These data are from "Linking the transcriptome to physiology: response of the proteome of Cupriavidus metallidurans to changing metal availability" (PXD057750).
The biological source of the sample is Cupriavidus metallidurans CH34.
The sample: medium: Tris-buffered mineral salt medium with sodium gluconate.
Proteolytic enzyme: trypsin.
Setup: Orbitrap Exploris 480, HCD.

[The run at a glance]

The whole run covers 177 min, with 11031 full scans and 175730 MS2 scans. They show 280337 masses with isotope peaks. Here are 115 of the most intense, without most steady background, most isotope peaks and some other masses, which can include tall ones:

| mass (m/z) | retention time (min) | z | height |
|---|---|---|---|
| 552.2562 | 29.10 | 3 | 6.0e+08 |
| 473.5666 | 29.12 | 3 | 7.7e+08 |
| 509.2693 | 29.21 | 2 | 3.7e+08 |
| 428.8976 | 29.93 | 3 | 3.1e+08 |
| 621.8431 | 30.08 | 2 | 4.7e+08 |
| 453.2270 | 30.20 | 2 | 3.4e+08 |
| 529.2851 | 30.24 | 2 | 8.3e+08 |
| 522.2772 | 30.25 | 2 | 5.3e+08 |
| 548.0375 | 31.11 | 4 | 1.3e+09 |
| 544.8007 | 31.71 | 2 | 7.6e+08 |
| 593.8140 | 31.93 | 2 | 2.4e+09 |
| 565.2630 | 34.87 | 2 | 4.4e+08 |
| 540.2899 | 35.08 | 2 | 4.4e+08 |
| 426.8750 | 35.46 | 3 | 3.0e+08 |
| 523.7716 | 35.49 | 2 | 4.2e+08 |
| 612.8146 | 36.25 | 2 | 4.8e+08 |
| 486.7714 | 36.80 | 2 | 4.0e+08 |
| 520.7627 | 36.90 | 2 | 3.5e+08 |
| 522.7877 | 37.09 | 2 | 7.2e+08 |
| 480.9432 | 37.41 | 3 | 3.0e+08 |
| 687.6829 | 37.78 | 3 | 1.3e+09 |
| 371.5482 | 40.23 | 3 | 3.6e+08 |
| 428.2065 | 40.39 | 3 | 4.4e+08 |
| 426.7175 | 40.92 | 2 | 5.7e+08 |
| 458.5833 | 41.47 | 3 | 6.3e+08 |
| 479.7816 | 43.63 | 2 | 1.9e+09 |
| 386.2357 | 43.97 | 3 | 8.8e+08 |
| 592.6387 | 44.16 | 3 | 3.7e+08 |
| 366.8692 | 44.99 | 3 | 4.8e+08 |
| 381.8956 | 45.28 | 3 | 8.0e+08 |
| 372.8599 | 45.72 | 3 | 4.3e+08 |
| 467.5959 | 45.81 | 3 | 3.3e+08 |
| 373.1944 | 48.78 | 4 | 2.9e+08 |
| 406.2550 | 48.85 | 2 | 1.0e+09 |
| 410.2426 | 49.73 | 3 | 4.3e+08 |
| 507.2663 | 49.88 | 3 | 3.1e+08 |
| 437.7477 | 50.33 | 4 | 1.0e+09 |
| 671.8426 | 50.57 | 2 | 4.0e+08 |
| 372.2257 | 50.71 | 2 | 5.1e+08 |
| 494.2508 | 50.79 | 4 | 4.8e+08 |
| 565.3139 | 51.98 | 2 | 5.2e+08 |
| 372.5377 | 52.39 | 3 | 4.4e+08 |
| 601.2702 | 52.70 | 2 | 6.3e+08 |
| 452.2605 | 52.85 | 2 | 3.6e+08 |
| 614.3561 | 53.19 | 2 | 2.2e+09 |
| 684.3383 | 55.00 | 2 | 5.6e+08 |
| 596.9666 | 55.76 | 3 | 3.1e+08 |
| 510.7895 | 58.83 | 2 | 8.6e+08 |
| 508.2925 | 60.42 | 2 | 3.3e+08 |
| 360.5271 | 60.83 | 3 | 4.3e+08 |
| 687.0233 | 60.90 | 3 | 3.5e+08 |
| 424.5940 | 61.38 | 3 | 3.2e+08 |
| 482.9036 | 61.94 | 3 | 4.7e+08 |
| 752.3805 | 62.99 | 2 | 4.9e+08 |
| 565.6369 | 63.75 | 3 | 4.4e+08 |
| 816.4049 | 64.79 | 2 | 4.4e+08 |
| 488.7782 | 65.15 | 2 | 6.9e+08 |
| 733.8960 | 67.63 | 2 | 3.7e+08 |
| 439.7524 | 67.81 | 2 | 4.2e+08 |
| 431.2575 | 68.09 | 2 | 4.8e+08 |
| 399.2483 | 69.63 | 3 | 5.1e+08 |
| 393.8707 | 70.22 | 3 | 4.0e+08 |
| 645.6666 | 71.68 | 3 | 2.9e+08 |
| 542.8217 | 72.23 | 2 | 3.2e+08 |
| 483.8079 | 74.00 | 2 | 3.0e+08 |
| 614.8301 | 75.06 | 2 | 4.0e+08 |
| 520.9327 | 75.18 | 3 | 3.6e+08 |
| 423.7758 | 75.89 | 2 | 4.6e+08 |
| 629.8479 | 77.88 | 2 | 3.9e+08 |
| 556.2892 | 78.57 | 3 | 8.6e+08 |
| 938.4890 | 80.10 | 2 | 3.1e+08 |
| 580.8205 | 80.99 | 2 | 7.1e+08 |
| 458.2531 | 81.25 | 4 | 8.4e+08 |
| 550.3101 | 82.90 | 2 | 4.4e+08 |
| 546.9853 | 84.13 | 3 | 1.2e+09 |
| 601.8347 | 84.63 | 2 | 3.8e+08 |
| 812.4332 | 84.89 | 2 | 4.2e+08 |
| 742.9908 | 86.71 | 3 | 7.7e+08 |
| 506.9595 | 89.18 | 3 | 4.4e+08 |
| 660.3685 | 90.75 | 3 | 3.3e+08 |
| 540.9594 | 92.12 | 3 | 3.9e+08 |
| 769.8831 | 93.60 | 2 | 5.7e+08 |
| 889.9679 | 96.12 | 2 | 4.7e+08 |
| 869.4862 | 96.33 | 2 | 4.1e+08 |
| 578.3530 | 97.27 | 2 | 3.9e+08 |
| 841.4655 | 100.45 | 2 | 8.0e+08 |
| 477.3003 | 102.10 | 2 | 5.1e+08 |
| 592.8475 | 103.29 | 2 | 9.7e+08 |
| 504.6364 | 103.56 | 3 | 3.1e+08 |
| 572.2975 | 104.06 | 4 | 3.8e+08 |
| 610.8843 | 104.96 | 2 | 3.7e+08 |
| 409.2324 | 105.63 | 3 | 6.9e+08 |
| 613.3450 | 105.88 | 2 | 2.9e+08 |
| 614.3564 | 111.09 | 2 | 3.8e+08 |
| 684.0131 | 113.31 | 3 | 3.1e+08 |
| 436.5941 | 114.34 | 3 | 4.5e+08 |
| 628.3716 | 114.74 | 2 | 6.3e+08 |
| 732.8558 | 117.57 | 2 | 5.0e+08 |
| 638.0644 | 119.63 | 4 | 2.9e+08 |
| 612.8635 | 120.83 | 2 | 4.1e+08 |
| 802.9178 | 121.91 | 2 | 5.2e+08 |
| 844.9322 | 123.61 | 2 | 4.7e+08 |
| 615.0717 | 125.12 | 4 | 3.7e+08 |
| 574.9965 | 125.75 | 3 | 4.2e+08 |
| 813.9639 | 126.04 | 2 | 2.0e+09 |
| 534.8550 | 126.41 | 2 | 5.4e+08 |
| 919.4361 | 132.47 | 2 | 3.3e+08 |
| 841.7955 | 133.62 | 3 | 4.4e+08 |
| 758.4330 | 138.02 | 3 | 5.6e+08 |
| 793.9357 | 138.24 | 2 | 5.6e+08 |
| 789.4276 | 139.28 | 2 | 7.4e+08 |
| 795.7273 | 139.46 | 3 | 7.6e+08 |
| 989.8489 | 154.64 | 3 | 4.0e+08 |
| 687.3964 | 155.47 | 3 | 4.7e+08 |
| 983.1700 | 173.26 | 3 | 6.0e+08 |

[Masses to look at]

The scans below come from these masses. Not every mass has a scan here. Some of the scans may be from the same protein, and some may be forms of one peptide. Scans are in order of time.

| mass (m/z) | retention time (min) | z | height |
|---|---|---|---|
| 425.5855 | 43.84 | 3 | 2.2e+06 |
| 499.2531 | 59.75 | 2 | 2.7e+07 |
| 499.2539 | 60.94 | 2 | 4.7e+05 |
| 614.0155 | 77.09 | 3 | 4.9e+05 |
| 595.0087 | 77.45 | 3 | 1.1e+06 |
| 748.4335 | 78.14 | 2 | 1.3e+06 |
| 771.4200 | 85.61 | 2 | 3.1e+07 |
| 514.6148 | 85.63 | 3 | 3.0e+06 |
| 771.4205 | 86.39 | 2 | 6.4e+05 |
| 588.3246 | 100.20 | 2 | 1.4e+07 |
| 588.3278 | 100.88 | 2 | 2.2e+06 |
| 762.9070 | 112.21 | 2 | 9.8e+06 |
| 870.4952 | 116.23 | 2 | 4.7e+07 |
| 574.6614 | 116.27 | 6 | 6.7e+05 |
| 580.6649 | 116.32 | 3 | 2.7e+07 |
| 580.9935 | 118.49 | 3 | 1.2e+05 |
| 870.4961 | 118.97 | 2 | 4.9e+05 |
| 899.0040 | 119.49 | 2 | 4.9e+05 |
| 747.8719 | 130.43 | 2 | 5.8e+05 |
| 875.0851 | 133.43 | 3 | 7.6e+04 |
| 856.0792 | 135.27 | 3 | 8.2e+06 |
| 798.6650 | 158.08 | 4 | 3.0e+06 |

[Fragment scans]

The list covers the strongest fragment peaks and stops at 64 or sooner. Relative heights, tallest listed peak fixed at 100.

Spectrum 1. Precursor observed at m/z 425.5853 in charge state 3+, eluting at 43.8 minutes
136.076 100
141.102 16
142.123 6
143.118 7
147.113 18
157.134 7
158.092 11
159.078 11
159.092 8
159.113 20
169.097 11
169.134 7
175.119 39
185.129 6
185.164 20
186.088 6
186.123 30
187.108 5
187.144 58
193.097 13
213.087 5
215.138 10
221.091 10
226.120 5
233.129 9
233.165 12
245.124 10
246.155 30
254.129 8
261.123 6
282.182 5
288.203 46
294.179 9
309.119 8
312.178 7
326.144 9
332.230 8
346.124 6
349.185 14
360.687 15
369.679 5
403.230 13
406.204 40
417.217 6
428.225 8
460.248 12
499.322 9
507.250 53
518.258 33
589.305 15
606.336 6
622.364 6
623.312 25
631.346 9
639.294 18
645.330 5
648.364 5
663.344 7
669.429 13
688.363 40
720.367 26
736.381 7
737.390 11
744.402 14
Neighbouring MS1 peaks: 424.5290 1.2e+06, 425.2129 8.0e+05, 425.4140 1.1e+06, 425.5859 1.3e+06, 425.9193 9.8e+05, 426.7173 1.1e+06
Marked peaks: 158.09 [y1-NH3]; 175.12 [y1]; 187.14 [a2]; 215.14 [b2]; 245.12 [y2-NH3]; 254.13 [y5++]; 349.19 [y3]; 406.20 [y4]; 499.32 [b4]; 507.25 [y5]; 645.33 [y7-H2O]; 663.34 [y7]; 669.43 [b6]
Best hit: TIK[Carbamidomethyl]VLGVTGSSR
Assignment confidence: toss-up, 60%
Not ruled out: [Carbamidomethyl]-TIKVLGVTGSSR [long shot, 15%]
Too few site-determining ions to place the modification firmly.
Source protein: Extra-cytoplasmic Solute Receptor (bug, Q1LJB2), if the peptide is right

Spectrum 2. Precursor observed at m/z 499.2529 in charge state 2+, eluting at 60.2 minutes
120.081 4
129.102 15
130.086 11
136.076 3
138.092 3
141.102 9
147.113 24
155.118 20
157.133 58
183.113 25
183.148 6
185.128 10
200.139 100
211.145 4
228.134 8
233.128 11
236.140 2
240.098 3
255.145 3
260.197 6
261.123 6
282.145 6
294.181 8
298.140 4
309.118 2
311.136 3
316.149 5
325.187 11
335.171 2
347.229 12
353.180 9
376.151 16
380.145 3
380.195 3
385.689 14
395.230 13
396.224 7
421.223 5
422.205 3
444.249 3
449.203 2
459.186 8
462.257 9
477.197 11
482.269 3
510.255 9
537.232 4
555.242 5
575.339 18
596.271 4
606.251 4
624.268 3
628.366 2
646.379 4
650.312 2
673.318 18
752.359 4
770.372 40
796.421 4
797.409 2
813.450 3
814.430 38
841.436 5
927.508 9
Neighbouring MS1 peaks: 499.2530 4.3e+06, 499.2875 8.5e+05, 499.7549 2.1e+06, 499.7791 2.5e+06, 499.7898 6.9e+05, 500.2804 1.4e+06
Marked peaks: 120.08 [imm(F)]; 129.10 [y1-H2O]; 130.09 [y1-NH3]; 136.08 [imm(Y)]; 147.11 [y1]; 200.14 [a2]; 228.13 [b2]; 294.18 [y2]; 325.19 [b3]; 376.15 [int(PYD)]; 380.15 [int(YDT)]; 385.69 [y6++]; 395.23 [y3]; 477.20 [int(PYDT)]; 510.26 [y4]; 624.27 [int(PYDTF)]; 673.32 [y5]; 752.36 [y6-H2O]; 770.37 [y6]
Best hit: NLPYDTFK
Assignment confidence: near certain, 99%
Source protein: Extra-cytoplasmic Solute Receptor (bug, Q1LJB2)

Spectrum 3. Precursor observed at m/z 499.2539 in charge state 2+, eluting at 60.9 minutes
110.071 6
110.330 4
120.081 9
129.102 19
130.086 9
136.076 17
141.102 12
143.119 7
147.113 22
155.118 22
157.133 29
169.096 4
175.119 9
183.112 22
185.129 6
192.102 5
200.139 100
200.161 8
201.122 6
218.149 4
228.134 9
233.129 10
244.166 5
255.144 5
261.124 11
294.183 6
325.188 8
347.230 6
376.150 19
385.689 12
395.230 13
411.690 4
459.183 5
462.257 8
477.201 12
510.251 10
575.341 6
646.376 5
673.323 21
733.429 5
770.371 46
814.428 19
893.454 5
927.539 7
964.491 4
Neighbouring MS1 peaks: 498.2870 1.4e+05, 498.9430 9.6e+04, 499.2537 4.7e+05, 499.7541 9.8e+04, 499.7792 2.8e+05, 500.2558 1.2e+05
Same precursor as scan 2. Shared peaks include scan 2's b3, y1, y2, y3, y4, y5, y6 and y6++.
Marked peaks: 120.08 [imm(F)]; 129.10 [y1-H2O]; 130.09 [y1-NH3]; 136.08 [imm(Y)]; 147.11 [y1]; 200.14 [a2]; 228.13 [b2]; 233.13 [int(PY-CO)]; 261.12 [int(PY)]; 294.18 [y2]; 325.19 [b3]; 376.15 [int(PYD)]; 385.69 [y6++]; 395.23 [y3]; 477.20 [int(PYDT)]; 510.25 [y4]; 673.32 [y5]; 770.37 [y6]
Best hit: NLPYDTFK
Assignment confidence: near certain, 99%
Source protein: Extra-cytoplasmic Solute Receptor (bug, Q1LJB2)

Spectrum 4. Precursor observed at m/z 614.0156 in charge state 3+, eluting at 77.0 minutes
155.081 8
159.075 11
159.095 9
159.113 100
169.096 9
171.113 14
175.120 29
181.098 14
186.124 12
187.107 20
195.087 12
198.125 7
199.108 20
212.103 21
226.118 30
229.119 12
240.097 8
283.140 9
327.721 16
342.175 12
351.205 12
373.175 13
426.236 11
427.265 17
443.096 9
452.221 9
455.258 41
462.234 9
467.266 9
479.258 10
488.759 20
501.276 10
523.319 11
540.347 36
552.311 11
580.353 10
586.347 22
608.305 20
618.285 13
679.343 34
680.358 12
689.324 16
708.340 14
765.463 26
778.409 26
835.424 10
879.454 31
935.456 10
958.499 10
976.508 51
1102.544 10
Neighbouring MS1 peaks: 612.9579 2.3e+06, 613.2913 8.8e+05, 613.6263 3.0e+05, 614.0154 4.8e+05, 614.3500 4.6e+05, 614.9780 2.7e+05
Marked peaks: 171.11 [b1]; 351.21 [y3]; 426.24 [int(QVPT)]; 427.27 [b3]; 462.23 [y4-NH3]; 479.26 [y4]; 488.76 [y9++]; 523.32 [b4-NH3]; 540.35 [b4]; 608.31 [y5]; 679.34 [y6]; 765.46 [b6]; 778.41 [y7]; 879.45 [y8]; 958.50 [y9-H2O]; 976.51 [y9]
Best hit: [Carbamidomethyl]-IKQLPQVPTVAEQGFK
Assignment confidence: likely, 70%
Not ruled out: IK[Carbamidomethyl]QLPQVPTVAEQGFK [long shot, 15%]
Too few site-determining ions to place the modification firmly.
Source protein: Extra-cytoplasmic Solute Receptor (bug, Q1LJB2)

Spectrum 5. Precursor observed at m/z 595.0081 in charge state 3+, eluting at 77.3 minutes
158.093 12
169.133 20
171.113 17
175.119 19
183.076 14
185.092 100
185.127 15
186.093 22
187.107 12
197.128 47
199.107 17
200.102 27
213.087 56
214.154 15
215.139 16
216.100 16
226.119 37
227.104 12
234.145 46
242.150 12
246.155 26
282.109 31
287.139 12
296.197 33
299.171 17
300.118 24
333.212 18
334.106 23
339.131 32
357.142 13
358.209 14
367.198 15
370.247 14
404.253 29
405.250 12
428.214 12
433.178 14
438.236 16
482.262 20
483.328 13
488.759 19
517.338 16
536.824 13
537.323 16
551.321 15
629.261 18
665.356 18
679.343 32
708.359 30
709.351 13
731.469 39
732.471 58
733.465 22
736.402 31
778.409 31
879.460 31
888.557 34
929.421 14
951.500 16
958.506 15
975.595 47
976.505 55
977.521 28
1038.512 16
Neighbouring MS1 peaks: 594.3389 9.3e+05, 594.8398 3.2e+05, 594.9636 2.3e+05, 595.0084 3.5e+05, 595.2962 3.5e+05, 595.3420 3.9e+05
Marked peaks: 370.25 [b3]; 404.25 [b7++]; 483.33 [b4]; 488.76 [y9++]; 679.34 [y6]; 736.40 [b14-H2O++]; 778.41 [y7]; 879.46 [y8]; 958.51 [y9-H2O]; 976.51 [y9]
Best hit: IKQLPQVPTVAEQGFK
Assignment confidence: very likely, 90%
Source protein: Extra-cytoplasmic Solute Receptor (bug, Q1LJB2)
Probable second peptide in the scan: DPSGVTLLAVSK (2+, m/z 593.84): 213.09 [b2]; 234.15 [y2]; 300.12 [b3]; 333.21 [y3]; 357.14 [b4]; 517.34 [y5]; 731.47 [y7]

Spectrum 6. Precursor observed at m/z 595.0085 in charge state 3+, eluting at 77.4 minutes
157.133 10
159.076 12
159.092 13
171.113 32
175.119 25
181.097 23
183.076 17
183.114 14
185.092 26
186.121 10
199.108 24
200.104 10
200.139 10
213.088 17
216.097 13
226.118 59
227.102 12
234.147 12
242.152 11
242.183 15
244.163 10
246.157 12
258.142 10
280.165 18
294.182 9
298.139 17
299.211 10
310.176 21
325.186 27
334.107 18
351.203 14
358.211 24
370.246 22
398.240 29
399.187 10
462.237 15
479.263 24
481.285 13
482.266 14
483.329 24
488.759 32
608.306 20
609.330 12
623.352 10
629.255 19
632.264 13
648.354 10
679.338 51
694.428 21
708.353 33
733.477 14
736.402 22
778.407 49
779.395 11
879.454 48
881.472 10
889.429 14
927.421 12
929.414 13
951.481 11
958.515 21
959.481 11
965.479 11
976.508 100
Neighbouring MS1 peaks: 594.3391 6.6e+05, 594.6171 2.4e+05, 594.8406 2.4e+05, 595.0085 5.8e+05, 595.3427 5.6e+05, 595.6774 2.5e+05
The same precursor as scan 5 and at about the same time. Shared peaks include that scan's b3, b4, y6, y7, y8, y9 and y9++.
Marked peaks: 242.18 [b2]; 294.18 [y2]; 325.19 [int(PQV)]; 351.20 [y3]; 370.25 [b3]; 462.24 [y4-NH3]; 479.26 [y4]; 483.33 [b4]; 488.76 [y9++]; 608.31 [y5]; 679.34 [y6]; 778.41 [y7]; 879.45 [y8]; 958.52 [y9-H2O]; 959.48 [y9-NH3]; 976.51 [y9]
Best hit: IKQLPQVPTVAEQGFK
Assignment confidence: near certain, 99%
Source protein: Extra-cytoplasmic Solute Receptor (bug, Q1LJB2)

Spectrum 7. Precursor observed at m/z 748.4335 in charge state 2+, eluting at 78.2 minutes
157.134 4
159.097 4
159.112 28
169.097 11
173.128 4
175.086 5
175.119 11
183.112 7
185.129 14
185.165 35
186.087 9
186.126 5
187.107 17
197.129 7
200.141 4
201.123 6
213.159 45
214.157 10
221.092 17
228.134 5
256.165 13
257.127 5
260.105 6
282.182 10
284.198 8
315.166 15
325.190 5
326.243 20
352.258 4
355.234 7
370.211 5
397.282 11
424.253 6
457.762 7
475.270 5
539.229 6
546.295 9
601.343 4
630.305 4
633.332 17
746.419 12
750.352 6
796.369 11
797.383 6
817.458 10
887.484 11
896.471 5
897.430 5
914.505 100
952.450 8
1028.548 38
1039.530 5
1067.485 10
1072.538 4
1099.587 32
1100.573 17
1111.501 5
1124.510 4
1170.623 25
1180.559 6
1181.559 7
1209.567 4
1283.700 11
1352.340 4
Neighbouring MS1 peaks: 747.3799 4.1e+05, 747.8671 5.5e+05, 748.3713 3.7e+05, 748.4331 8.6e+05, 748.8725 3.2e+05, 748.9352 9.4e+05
Marked peaks: 157.13 [int(IA-CO)]; 169.10 [int(PA)]; 173.13 [int(LS-CO)]; 175.12 [y1]; 183.11 [int(LS-H2O)]; 185.13 [int(IA)]; 185.17 [a2]; 186.09 [int(AN)]; 201.12 [int(LS)]; 213.16 [b2]; 256.17 [int(IAA)]; 257.13 [int(AAN)]; 282.18 [int(PAL)]; 284.20 [int(VIA)]; 326.24 [b3]; 355.23 [int(VIAA)]; 370.21 [int(IAAN)]; 397.28 [b4]; 457.76 [y9++]; 475.27 [y4]; 546.30 [y5]; 633.33 [y6]; 746.42 [y7]; 817.46 [y8]; 914.51 [y9]; 1028.55 [y10]; 1099.59 [y11]; 1170.62 [y12]; 1283.70 [y13]
Best hit: LVIAANPALSASNVR
Assignment confidence: near certain, 99%
Source protein: Extra-cytoplasmic Solute Receptor (bug, Q1LJB2)

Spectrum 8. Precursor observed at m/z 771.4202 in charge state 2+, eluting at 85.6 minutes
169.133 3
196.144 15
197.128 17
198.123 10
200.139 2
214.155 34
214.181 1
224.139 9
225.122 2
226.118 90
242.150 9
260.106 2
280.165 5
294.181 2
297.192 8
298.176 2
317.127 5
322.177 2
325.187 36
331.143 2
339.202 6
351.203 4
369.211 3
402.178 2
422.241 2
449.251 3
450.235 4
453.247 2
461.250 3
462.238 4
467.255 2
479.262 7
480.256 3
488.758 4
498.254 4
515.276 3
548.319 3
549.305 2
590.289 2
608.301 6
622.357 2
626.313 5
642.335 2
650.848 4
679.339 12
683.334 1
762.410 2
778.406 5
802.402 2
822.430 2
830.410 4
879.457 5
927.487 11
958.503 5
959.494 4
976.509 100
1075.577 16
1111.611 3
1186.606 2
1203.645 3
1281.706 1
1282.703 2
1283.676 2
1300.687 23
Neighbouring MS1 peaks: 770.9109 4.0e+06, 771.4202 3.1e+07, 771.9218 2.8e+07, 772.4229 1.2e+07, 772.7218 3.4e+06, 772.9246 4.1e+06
Relative to scan 5, the neutral mass is about 241.18 Da lighter. The peaks in common include that scan's y6, y7, y8, y9 and y9++. Moved by the same mass: that scan's b4 to 242.15 (b2 here).
Marked peaks: 169.13 [int(VP-CO)]; 197.13 [int(VP)]; 198.12 [int(PQ-CO)]; 214.16 [a2]; 224.14 [b2-H2O]; 225.12 [b2-NH3]; 226.12 [int(PQ)]; 242.15 [b2]; 280.17 [int(VPT-H2O)]; 294.18 [y2]; 298.18 [int(VPT)]; 322.18 [b3-NH3]; 325.19 [int(PQV)]; 339.20 [b3]; 351.20 [y3]; 369.21 [int(PTVA)]; 422.24 [int(PQVP)]; 449.25 [b4-H2O]; 450.24 [b4-NH3]; 461.25 [y4-H2O]; 462.24 [y4-NH3]; 467.26 [b4]; 479.26 [y4]; 488.76 [y9++]; 498.25 [int(PTVAE)]; 548.32 [b5-H2O]; 549.31 [b5-NH3]; 590.29 [y5-H2O]; 608.30 [y5]; 622.36 [int(PQVPTV)]; 626.31 [int(PTVAEQ)]; 642.34 [y12-NH3++]; 650.85 [y12++]; 679.34 [y6]; 762.41 [precursor-H2O++]; 778.41 [y7]; 879.46 [y8]; 958.50 [y9-H2O]; 976.51 [y9]; 1075.58 [y10]; 1186.61 [y11-NH3]; 1203.65 [y11]; 1300.69 [y12]
Best hit: QLPQVPTVAEQGFK
Assignment confidence: near certain, 99%
Source protein: Extra-cytoplasmic Solute Receptor (bug, Q1LJB2)

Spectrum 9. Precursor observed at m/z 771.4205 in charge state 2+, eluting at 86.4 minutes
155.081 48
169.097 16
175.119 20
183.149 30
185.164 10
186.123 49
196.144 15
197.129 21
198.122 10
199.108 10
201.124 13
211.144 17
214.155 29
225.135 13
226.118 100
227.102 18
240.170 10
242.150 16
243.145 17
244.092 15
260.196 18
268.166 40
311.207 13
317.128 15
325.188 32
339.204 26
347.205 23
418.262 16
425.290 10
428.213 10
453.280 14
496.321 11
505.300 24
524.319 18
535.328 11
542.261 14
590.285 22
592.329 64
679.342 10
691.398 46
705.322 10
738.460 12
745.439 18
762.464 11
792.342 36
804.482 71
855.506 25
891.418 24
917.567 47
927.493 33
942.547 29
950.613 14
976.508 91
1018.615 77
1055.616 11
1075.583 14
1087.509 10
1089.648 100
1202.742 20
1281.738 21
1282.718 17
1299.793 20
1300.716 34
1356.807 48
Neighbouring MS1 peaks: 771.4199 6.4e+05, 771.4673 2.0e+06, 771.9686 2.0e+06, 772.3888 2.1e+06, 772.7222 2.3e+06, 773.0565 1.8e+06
Same precursor as scan 8. Shared peaks include scan 8's b2, b3, y6, y9 and y10.
Marked peaks: 214.16 [a2]; 242.15 [b2]; 311.21 [a3]; 339.20 [b3]; 590.29 [y5-H2O]; 679.34 [y6]; 976.51 [y9]; 1075.58 [y10]
Best hit: QLPQVPTVAEQGFK
Assignment confidence: very likely, 90%
Source protein: Extra-cytoplasmic Solute Receptor (bug, Q1LJB2)

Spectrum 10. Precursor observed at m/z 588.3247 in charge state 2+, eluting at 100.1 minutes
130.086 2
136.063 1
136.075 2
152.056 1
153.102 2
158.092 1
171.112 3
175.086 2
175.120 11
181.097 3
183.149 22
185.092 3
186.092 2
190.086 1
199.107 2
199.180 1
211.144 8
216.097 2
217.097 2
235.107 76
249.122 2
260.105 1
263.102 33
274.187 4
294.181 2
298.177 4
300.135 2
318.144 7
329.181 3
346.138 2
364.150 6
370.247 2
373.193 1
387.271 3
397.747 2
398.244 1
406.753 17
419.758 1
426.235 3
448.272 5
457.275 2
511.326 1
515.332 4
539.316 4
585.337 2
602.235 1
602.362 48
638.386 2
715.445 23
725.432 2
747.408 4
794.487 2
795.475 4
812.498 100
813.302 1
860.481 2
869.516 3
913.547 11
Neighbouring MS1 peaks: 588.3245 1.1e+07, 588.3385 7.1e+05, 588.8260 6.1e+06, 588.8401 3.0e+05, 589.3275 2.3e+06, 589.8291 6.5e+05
Marked peaks: 158.09 [y1-NH3]; 171.11 [int(TP-CO)]; 175.12 [y1]; 181.10 [int(TP-H2O)]; 183.15 [int(PI-CO)]; 199.11 [int(TP)]; 211.14 [int(PI)]; 216.10 [int(SQ)]; 235.11 [a2]; 249.12 [int(FT)]; 263.10 [b2]; 274.19 [y2]; 298.18 [int(PIS)]; 329.18 [int(ISQ)]; 346.14 [b3-H2O]; 364.15 [b3]; 370.25 [y3-NH3]; 387.27 [y3]; 397.75 [y7-H2O++]; 398.24 [y7-NH3++]; 406.75 [y7++]; 426.24 [int(PISQ)]; 448.27 [y8-H2O++]; 457.28 [y8++]; 515.33 [y4]; 539.32 [int(PISQL)]; 585.34 [y5-NH3]; 602.36 [y5]; 638.39 [int(PISQLV)]; 715.45 [y6]; 794.49 [y7-H2O]; 795.48 [y7-NH3]; 812.50 [y7]; 913.55 [y8]
Best hit: DFTPISQLVR
Assignment confidence: near certain, 99%
Source protein: Extra-cytoplasmic Solute Receptor (bug, Q1LJB2)

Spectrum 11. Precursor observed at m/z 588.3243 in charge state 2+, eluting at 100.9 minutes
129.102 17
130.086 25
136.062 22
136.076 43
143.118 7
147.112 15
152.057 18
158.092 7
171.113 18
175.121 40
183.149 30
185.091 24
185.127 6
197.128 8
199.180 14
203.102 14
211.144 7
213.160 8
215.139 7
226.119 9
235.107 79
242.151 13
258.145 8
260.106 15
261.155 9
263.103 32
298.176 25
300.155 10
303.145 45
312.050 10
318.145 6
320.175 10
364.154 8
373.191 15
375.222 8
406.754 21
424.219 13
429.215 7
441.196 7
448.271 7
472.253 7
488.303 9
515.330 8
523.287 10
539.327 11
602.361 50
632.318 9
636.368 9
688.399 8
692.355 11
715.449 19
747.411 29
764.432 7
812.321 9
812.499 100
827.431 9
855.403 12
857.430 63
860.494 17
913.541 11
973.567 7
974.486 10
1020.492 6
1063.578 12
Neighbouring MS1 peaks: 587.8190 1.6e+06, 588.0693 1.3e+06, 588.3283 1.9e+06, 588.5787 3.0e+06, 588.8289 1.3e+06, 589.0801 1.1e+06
The same precursor as scan 10. Recurring here: that scan's b3, y1, y4, y5, y6, y7, y7++ and y8.
Marked peaks: 158.09 [y1-NH3]; 175.12 [y1]; 235.11 [a2]; 263.10 [b2]; 298.18 [int(PIS)]; 364.15 [b3]; 406.75 [y7++]; 448.27 [y8-H2O++]; 515.33 [y4]; 602.36 [y5]; 715.45 [y6]; 812.50 [y7]; 913.54 [y8]
Best hit: DFTPISQLVR
Assignment confidence: near certain, 99%
Source protein: Extra-cytoplasmic Solute Receptor (bug, Q1LJB2)

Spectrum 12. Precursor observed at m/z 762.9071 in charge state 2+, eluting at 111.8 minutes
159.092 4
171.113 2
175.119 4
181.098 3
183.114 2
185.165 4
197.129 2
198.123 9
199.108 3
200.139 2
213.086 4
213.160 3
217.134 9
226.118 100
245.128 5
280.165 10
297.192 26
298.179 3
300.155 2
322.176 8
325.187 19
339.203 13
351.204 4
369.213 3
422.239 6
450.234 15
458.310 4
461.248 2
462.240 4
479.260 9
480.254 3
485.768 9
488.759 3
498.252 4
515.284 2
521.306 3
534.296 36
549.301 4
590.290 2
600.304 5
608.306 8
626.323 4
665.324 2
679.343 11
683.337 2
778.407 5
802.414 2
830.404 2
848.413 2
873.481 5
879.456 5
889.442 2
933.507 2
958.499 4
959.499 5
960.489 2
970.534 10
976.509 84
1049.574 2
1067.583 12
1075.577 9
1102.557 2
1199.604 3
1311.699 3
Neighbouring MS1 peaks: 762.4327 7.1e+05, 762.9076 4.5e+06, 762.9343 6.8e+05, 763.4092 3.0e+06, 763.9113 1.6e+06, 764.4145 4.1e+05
Against scan 8, the neutral mass is about 17.03 Da lighter. Recurring here: scan 8's y4, y5, y6, y7, y8, y9, y9++ and y10. Shifted by that mass: scan 8's b3 to 322.18, b4 to 450.23.
Marked peaks: 197.13 [a2]; 300.16 [int(VAE)]; 322.18 [b3]; 325.19 [int(PQV)]; 339.20 [int(LPQ)]; 351.20 [y3]; 369.21 [int(PTVA)]; 422.24 [a4]; 450.23 [b4]; 461.25 [y4-H2O]; 462.24 [y4-NH3]; 479.26 [y4]; 488.76 [y9++]; 498.25 [int(PTVAE)]; 521.31 [a5]; 549.30 [b5]; 590.29 [y5-H2O]; 608.31 [y5]; 679.34 [y6]; 778.41 [y7]; 879.46 [y8]; 958.50 [y9-H2O]; 976.51 [y9]; 1075.58 [y10]
Best hit: [Gln->pyro-Glu]-QLPQVPTVAEQGFK
Assignment confidence: near certain, 99%
Source protein: Extra-cytoplasmic Solute Receptor (bug, Q1LJB2)

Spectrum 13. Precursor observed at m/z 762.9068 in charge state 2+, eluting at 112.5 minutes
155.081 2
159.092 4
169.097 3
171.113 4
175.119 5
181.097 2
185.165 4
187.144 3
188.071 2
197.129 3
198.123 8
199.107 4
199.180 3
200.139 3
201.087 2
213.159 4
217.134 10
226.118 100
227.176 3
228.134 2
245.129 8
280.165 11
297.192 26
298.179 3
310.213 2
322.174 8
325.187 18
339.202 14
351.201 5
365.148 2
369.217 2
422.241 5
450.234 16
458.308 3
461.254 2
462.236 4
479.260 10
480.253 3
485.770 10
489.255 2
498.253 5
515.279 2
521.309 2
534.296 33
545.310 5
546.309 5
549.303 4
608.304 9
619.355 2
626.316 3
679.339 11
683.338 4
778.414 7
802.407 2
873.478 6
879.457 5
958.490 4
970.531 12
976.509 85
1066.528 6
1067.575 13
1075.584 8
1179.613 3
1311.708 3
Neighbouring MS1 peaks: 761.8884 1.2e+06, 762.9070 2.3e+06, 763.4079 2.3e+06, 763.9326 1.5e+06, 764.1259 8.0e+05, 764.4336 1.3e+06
Same precursor as scan 12. Recurring here: scan 12's y3, y4, y5, y6, y7, y8, y9 and y10.
Marked peaks: 197.13 [a2]; 322.17 [b3]; 325.19 [int(PQV)]; 339.20 [int(LPQ)]; 351.20 [y3]; 422.24 [a4]; 450.23 [b4]; 461.25 [y4-H2O]; 462.24 [y4-NH3]; 479.26 [y4]; 498.25 [int(PTVAE)]; 521.31 [a5]; 549.30 [b5]; 608.30 [y5]; 626.32 [int(PTVAEQ)]; 679.34 [y6]; 778.41 [y7]; 879.46 [y8]; 958.49 [y9-H2O]; 976.51 [y9]; 1075.58 [y10]
Best hit: [Gln->pyro-Glu]-QLPQVPTVAEQGFK
Assignment confidence: near certain, 99%
Source protein: Extra-cytoplasmic Solute Receptor (bug, Q1LJB2)

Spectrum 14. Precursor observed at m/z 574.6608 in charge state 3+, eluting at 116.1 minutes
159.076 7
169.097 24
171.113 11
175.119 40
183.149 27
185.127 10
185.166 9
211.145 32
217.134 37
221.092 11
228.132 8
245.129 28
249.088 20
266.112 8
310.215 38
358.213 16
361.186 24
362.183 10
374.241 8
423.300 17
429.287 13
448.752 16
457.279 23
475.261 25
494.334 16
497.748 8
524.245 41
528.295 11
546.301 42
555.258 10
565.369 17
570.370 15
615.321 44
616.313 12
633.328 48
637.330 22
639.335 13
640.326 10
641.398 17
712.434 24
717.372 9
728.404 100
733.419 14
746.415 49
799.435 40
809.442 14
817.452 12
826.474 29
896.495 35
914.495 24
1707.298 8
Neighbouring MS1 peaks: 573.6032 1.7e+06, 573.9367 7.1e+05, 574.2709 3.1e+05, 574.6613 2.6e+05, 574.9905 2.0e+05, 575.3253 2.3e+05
Marked peaks: none
Best hit: no confident match

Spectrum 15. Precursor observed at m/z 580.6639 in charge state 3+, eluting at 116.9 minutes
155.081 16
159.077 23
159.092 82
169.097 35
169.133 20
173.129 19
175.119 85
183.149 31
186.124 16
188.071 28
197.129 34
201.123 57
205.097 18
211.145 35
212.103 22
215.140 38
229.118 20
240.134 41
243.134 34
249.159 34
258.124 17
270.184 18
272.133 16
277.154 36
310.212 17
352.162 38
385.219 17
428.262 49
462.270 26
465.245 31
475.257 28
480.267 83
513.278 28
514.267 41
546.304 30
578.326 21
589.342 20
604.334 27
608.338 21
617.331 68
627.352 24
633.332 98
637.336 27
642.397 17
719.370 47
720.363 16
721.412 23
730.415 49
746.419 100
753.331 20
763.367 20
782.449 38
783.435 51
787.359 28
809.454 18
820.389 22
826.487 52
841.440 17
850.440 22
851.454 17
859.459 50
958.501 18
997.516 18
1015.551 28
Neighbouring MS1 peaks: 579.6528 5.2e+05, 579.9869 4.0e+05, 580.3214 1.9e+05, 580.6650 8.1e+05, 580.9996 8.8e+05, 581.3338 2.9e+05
Relative to scan 7, the neutral mass is about 244.12 Da heavier. Shared peaks include that scan's y1, y5, y6 and y7.
Marked peaks: 175.12 [y1]; 475.26 [y4]; 546.30 [y5]; 633.33 [y6]; 746.42 [y7]; 809.45 [b8-NH3]; 826.49 [b8]
Best hit: FPLVIAANPALSASNVR
Assignment confidence: very likely, 90%
Source protein: Extra-cytoplasmic Solute Receptor (bug, Q1LJB2)

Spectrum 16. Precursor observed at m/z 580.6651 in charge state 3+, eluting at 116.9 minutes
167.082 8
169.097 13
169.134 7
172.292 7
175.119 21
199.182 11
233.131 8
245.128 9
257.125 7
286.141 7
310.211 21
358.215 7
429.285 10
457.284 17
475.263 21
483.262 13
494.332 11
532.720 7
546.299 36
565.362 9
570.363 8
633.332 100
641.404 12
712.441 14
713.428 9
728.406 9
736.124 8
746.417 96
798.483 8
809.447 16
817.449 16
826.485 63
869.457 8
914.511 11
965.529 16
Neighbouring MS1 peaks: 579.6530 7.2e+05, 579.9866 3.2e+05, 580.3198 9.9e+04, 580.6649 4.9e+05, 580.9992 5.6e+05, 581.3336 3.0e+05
Same precursor as scan 15 and at about the same time. The peaks in common include that scan's b8, y1, y4, y5, y6 and y7.
Marked peaks: 169.10 [int(PA)]; 175.12 [y1]; 245.13 [b2]; 257.13 [int(AAN)]; 310.21 [int(PLV)]; 358.22 [b3]; 429.29 [a4]; 457.28 [b4]; 475.26 [y4]; 494.33 [int(PLVIA)]; 546.30 [y5]; 570.36 [b5]; 633.33 [y6]; 641.40 [b6]; 712.44 [b7]; 728.41 [y7-H2O]; 746.42 [y7]; 798.48 [a8]; 809.45 [b8-NH3]; 817.45 [y8]; 826.49 [b8]; 914.51 [y9]
Best hit: FPLVIAANPALSASNVR
Assignment confidence: near certain, 99%
Source protein: Extra-cytoplasmic Solute Receptor (bug, Q1LJB2)

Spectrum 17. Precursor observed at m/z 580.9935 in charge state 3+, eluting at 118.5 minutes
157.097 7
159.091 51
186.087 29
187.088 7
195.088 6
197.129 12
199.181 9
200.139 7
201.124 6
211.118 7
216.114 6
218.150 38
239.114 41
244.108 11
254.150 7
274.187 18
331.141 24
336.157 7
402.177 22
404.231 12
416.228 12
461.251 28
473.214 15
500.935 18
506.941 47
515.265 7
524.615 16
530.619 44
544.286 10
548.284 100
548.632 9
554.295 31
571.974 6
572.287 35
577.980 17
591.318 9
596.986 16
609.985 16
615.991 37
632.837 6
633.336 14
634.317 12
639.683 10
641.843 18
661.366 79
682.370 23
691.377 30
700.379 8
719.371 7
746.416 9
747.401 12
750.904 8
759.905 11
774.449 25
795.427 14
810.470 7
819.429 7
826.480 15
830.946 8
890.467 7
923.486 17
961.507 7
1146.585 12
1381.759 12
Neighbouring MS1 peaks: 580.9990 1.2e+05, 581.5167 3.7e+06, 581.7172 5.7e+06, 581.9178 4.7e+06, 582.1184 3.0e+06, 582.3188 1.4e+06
Marked peaks: 274.19 [y2]; 515.27 [y10++]; 634.32 [y6]; 747.40 [y7]; 826.48 [b8]
Best hit: FPLVIAANPALSASN[Deamidated]VR
Assignment confidence: toss-up, 40%
Source protein: Extra-cytoplasmic Solute Receptor (bug, Q1LJB2), if the peptide is right

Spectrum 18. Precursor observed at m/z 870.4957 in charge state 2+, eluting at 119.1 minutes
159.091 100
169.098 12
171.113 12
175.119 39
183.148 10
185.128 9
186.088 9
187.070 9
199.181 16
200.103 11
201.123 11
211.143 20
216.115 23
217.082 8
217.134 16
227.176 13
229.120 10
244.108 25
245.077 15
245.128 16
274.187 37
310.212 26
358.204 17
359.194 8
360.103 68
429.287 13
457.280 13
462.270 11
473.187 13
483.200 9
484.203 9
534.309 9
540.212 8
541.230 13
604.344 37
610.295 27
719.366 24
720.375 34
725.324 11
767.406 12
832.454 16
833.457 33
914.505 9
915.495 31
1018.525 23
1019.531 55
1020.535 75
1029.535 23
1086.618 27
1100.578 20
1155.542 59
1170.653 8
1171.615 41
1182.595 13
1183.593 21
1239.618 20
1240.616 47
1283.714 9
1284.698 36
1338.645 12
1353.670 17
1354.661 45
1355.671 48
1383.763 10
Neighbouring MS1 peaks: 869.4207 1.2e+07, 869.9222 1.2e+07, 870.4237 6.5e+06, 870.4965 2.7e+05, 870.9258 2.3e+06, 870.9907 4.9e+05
Same neutral mass as scan 16, at another charge, but 2 min later. Shared peaks include that scan's b2, b4, y1 and y9.
Marked peaks: 175.12 [y1]; 217.13 [a2]; 245.13 [b2]; 274.19 [y2]; 429.29 [a4]; 457.28 [b4]; 914.51 [y9]; 1283.71 [y13]
Best hit: FPLVIAANPALSASNVR
Assignment confidence: very likely, 90%
Source protein: Extra-cytoplasmic Solute Receptor (bug, Q1LJB2)
Probable second peptide in the scan: AAGWNGYWIDAASSLR (2+, m/z 869.42): 200.10 [b3]; 462.27 [y4]; 604.34 [y6]; 719.37 [y7]; 832.45 [y8]; 1018.53 [y9]

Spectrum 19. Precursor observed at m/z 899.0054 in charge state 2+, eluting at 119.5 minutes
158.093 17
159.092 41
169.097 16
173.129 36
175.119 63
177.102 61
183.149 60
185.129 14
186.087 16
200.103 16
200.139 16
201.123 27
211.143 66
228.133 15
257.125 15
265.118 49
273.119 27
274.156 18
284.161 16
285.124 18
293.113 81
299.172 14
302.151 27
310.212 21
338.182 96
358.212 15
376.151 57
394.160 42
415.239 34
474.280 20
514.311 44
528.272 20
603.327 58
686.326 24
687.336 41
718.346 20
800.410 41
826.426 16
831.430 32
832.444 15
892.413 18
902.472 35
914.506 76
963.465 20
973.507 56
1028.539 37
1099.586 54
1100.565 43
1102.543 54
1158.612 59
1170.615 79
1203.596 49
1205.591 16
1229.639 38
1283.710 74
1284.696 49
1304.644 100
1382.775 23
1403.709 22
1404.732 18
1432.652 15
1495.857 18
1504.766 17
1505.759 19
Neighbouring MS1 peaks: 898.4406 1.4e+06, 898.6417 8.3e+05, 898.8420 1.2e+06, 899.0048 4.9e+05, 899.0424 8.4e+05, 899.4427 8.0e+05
Compared with scan 18, this peptide measures about 57.02 Da heavier. Shared peaks include that scan's y1, y9 and y13. Moved by the same mass: that scan's b2 to 302.15.
Marked peaks: 158.09 [y1-NH3]; 175.12 [y1]; 177.10 [a1]; 257.13 [int(AAN)]; 273.12 [int(ASN)]; 274.16 [a2]; 302.15 [b2]; 310.21 [int(PLV)]; 415.24 [b3]; 914.51 [y9]; 1028.54 [y10]; 1099.59 [y11]; 1170.62 [y12]; 1283.71 [y13]; 1382.78 [y14]; 1495.86 [y15]
Best hit: [Carbamidomethyl]-FPLVIAANPALSASNVR
Assignment confidence: toss-up, 55%
Source protein: Extra-cytoplasmic Solute Receptor (bug, Q1LJB2), if the peptide is right

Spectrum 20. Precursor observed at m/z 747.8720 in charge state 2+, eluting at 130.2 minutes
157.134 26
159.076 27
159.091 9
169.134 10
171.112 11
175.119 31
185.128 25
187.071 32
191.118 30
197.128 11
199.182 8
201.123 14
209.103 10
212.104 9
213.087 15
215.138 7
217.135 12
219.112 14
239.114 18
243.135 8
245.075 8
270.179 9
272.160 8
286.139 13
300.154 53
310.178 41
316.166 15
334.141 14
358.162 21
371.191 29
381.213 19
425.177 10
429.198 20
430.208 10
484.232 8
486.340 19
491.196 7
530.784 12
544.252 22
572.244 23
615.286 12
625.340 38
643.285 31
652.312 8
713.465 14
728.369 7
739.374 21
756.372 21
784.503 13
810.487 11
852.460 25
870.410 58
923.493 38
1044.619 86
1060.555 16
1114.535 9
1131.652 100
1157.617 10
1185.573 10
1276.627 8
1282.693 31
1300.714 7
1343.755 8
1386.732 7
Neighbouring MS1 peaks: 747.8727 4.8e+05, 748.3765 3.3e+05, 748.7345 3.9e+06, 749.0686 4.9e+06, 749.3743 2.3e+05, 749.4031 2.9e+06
Marked peaks: 191.12 [a2]; 219.11 [b2]; 310.18 [y2]; 316.17 [int(PFA)]; 334.14 [b3]; 381.21 [y3]; 425.18 [int(DTHA)]; 430.21 [int(NPFA)]; 484.23 [b9++]; 530.78 [y9++]; 544.25 [a5]; 572.24 [b5]; 615.29 [a6]; 625.34 [y5]; 643.29 [b6]; 728.37 [a7]; 739.37 [y6]; 756.37 [b7]; 852.46 [y7]; 870.41 [b8]; 923.49 [y8]; 1060.56 [y9]; 1114.54 [b10]; 1185.57 [b11]; 1276.63 [y11]
Best hit: AFDTHAINPFAYK
Assignment confidence: near certain, 99%
Source protein: Extra-cytoplasmic Solute Receptor (bug, Q1LJB2)

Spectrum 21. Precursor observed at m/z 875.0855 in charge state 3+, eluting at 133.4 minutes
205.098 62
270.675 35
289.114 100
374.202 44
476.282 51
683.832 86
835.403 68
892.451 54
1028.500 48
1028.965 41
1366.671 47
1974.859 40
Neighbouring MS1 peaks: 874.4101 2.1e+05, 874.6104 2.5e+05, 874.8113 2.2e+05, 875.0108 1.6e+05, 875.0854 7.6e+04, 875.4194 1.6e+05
Marked peaks: 205.10 [b2]; 476.28 [y4]; 683.83 [y12++]; 835.40 [y15++]; 1028.50 [y18++]; 1366.67 [y12]
Best hit: GFEAYSWIGVFGPAH[Carbamidomethyl]MQPDTVTR
Assignment confidence: long shot, 25%
Not ruled out: GFEAYSWIGVFGPAHM[Carbamidomethyl]QPDTVTR [long shot, 10%]
Too few site-determining ions to place the modification firmly.
Source protein: Extra-cytoplasmic Solute Receptor (bug, Q1LJB2), if the peptide is right

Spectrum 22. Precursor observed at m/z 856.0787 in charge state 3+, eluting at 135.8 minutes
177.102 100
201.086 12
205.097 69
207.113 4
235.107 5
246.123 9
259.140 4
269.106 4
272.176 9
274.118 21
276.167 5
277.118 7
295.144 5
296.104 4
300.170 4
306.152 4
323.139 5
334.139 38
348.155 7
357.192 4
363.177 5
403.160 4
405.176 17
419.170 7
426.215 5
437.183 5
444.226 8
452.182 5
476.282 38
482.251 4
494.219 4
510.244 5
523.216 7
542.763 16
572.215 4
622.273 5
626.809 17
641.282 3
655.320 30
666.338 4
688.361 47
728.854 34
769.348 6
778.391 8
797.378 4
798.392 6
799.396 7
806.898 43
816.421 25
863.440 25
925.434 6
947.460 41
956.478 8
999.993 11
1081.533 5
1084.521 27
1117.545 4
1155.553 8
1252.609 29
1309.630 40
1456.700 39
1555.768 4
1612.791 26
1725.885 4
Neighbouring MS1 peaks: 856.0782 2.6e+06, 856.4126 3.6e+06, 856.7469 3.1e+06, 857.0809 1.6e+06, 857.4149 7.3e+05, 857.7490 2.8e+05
Marked peaks: 177.10 [a2]; 201.09 [int(EA)]; 205.10 [b2]; 207.11 [int(AY-CO)]; 235.11 [int(AY)]; 246.12 [int(SW-CO)]; 259.14 [y2-NH3]; 269.11 [int(HM)]; 272.18 [int(WI-CO)]; 274.12 [int(SW)]; 276.17 [y2]; 277.12 [int(FE)]; 300.17 [int(WI)]; 334.14 [b3]; 348.16 [int(FEA)]; 357.19 [int(WIG)]; 363.18 [int(GPAH)]; 405.18 [b4]; 419.17 [int(YSW-H2O)]; 437.18 [int(YSW)]; 444.23 [int(SWIG)]; 476.28 [y4]; 494.22 [int(HMQP)]; 542.76 [y9++]; 626.81 [y11++]; 655.32 [y12++]; 688.36 [y6]; 728.85 [y13++]; 778.39 [y14++]; 798.39 [y15-NH3++]; 799.40 [y7-NH3]; 806.90 [y15++]; 816.42 [y7]; 863.44 [y16++]; 947.46 [y8]; 956.48 [y17++]; 999.99 [y18++]; 1081.53 [y19++]; 1084.52 [y9]; 1155.55 [y10]; 1252.61 [y11]; 1309.63 [y12]; 1456.70 [y13]; 1555.77 [y14]; 1612.79 [y15]; 1725.89 [y16]
Best hit: GFEAYSWIGVFGPAHMQPDTVTR
Assignment confidence: near certain, 99%
Source protein: Extra-cytoplasmic Solute Receptor (bug, Q1LJB2)

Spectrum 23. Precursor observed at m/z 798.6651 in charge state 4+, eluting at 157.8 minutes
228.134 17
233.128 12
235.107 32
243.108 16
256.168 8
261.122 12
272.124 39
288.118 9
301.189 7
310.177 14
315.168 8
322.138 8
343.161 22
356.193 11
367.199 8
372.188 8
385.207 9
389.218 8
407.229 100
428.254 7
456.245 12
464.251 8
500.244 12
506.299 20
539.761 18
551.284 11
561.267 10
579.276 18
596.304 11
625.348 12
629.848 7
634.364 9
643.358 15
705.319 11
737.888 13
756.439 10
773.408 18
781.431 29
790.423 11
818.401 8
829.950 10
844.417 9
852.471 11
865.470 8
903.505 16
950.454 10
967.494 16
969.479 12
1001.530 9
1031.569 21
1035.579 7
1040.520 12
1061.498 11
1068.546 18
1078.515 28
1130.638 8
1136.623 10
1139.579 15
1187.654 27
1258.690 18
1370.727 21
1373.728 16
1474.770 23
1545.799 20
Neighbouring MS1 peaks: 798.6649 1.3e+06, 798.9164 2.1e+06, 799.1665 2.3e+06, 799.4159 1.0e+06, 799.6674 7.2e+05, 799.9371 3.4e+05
Marked peaks: 233.13 [int(PY-CO)]; 235.11 [b2]; 243.11 [int(NQ)]; 261.12 [int(PY)]; 272.12 [int(AAE)]; 288.12 [int(ATD)]; 310.18 [y2]; 322.14 [b3]; 343.16 [int(AAEA)]; 356.19 [int(LNQ)]; 372.19 [int(GSLN)]; 385.21 [int(LAAE)]; 389.22 [y3-H2O]; 407.23 [y3]; 506.30 [y4]; 551.28 [a6]; 561.27 [b6-H2O]; 579.28 [b6]; 629.85 [y11++]; 643.36 [y5]; 705.32 [b8-H2O]; 737.89 [y13++]; 756.44 [y6]; 773.41 [y14++]; 818.40 [b9-H2O]; 829.95 [y15++]; 865.47 [y16++]; 903.51 [y7]; 950.45 [b10]; 1031.57 [y8]; 1061.50 [b11-NH3]; 1078.52 [b11]; 1130.64 [y9]; 1187.65 [y10]; 1258.69 [y11]; 1373.73 [y12]; 1474.77 [y13]; 1545.80 [y14]
Best hit: YASSGIGSLNQLAAEALATDAGVQFLHVPYK
Assignment confidence: near certain, 99%
Source protein: Extra-cytoplasmic Solute Receptor (bug, Q1LJB2)
Probable second peptide in the scan: QVSFTDTIFIIGTR (2+, m/z 799.43): 228.13 [b2]; 315.17 [b3]; 1035.58 [y9]; 1136.62 [y10]; 1370.73 [y12]

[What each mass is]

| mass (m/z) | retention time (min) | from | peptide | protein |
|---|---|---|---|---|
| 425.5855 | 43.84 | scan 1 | TIK[Carbamidomethyl]VLGVTGSSR (uncertain) | bug, if the peptide is right |
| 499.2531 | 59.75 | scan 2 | NLPYDTFK | bug |
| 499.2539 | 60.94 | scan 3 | NLPYDTFK | bug |
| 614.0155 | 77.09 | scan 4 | [Carbamidomethyl]-IKQLPQVPTVAEQGFK (site uncertain) | bug |
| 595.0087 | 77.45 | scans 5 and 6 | IKQLPQVPTVAEQGFK | bug |
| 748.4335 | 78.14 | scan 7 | LVIAANPALSASNVR | bug |
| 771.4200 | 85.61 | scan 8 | QLPQVPTVAEQGFK | bug |
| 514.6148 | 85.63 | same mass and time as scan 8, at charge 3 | QLPQVPTVAEQGFK | bug |
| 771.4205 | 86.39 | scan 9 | QLPQVPTVAEQGFK | bug |
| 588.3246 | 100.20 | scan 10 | DFTPISQLVR | bug |
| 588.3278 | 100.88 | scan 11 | DFTPISQLVR | bug |
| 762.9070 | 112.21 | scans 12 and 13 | [Gln->pyro-Glu]-QLPQVPTVAEQGFK | bug |
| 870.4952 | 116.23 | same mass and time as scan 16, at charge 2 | FPLVIAANPALSASNVR | bug |
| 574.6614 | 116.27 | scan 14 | unlabelled | - |
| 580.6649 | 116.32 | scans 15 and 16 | FPLVIAANPALSASNVR | bug |
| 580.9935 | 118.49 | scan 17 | FPLVIAANPALSASN[Deamidated]VR (only a guess) | bug, if the peptide is right |
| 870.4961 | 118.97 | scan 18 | FPLVIAANPALSASNVR | bug |
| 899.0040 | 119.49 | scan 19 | [Carbamidomethyl]-FPLVIAANPALSASNVR (uncertain) | bug, if the peptide is right |
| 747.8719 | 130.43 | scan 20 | AFDTHAINPFAYK | bug |
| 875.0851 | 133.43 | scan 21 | GFEAYSWIGVFGPAH[Carbamidomethyl]MQPDTVTR (only a guess) | bug, if the peptide is right |
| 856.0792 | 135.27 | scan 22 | GFEAYSWIGVFGPAHMQPDTVTR | bug |
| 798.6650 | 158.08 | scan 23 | YASSGIGSLNQLAAEALATDAGVQFLHVPYK | bug |

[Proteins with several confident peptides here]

- Scans 2, 3, 4, 5, 6, 7, 8, 9, 10, 11, 12, 13, 15, 16, 18, 20, 22 and 23: 9 peptides of Extra-cytoplasmic Solute Receptor (bug, Q1LJB2). These scans cover residues 104-151, 166-196 and 240-278 of its 334 residues. Scans 1, 17, 19 and 21 may belong here too.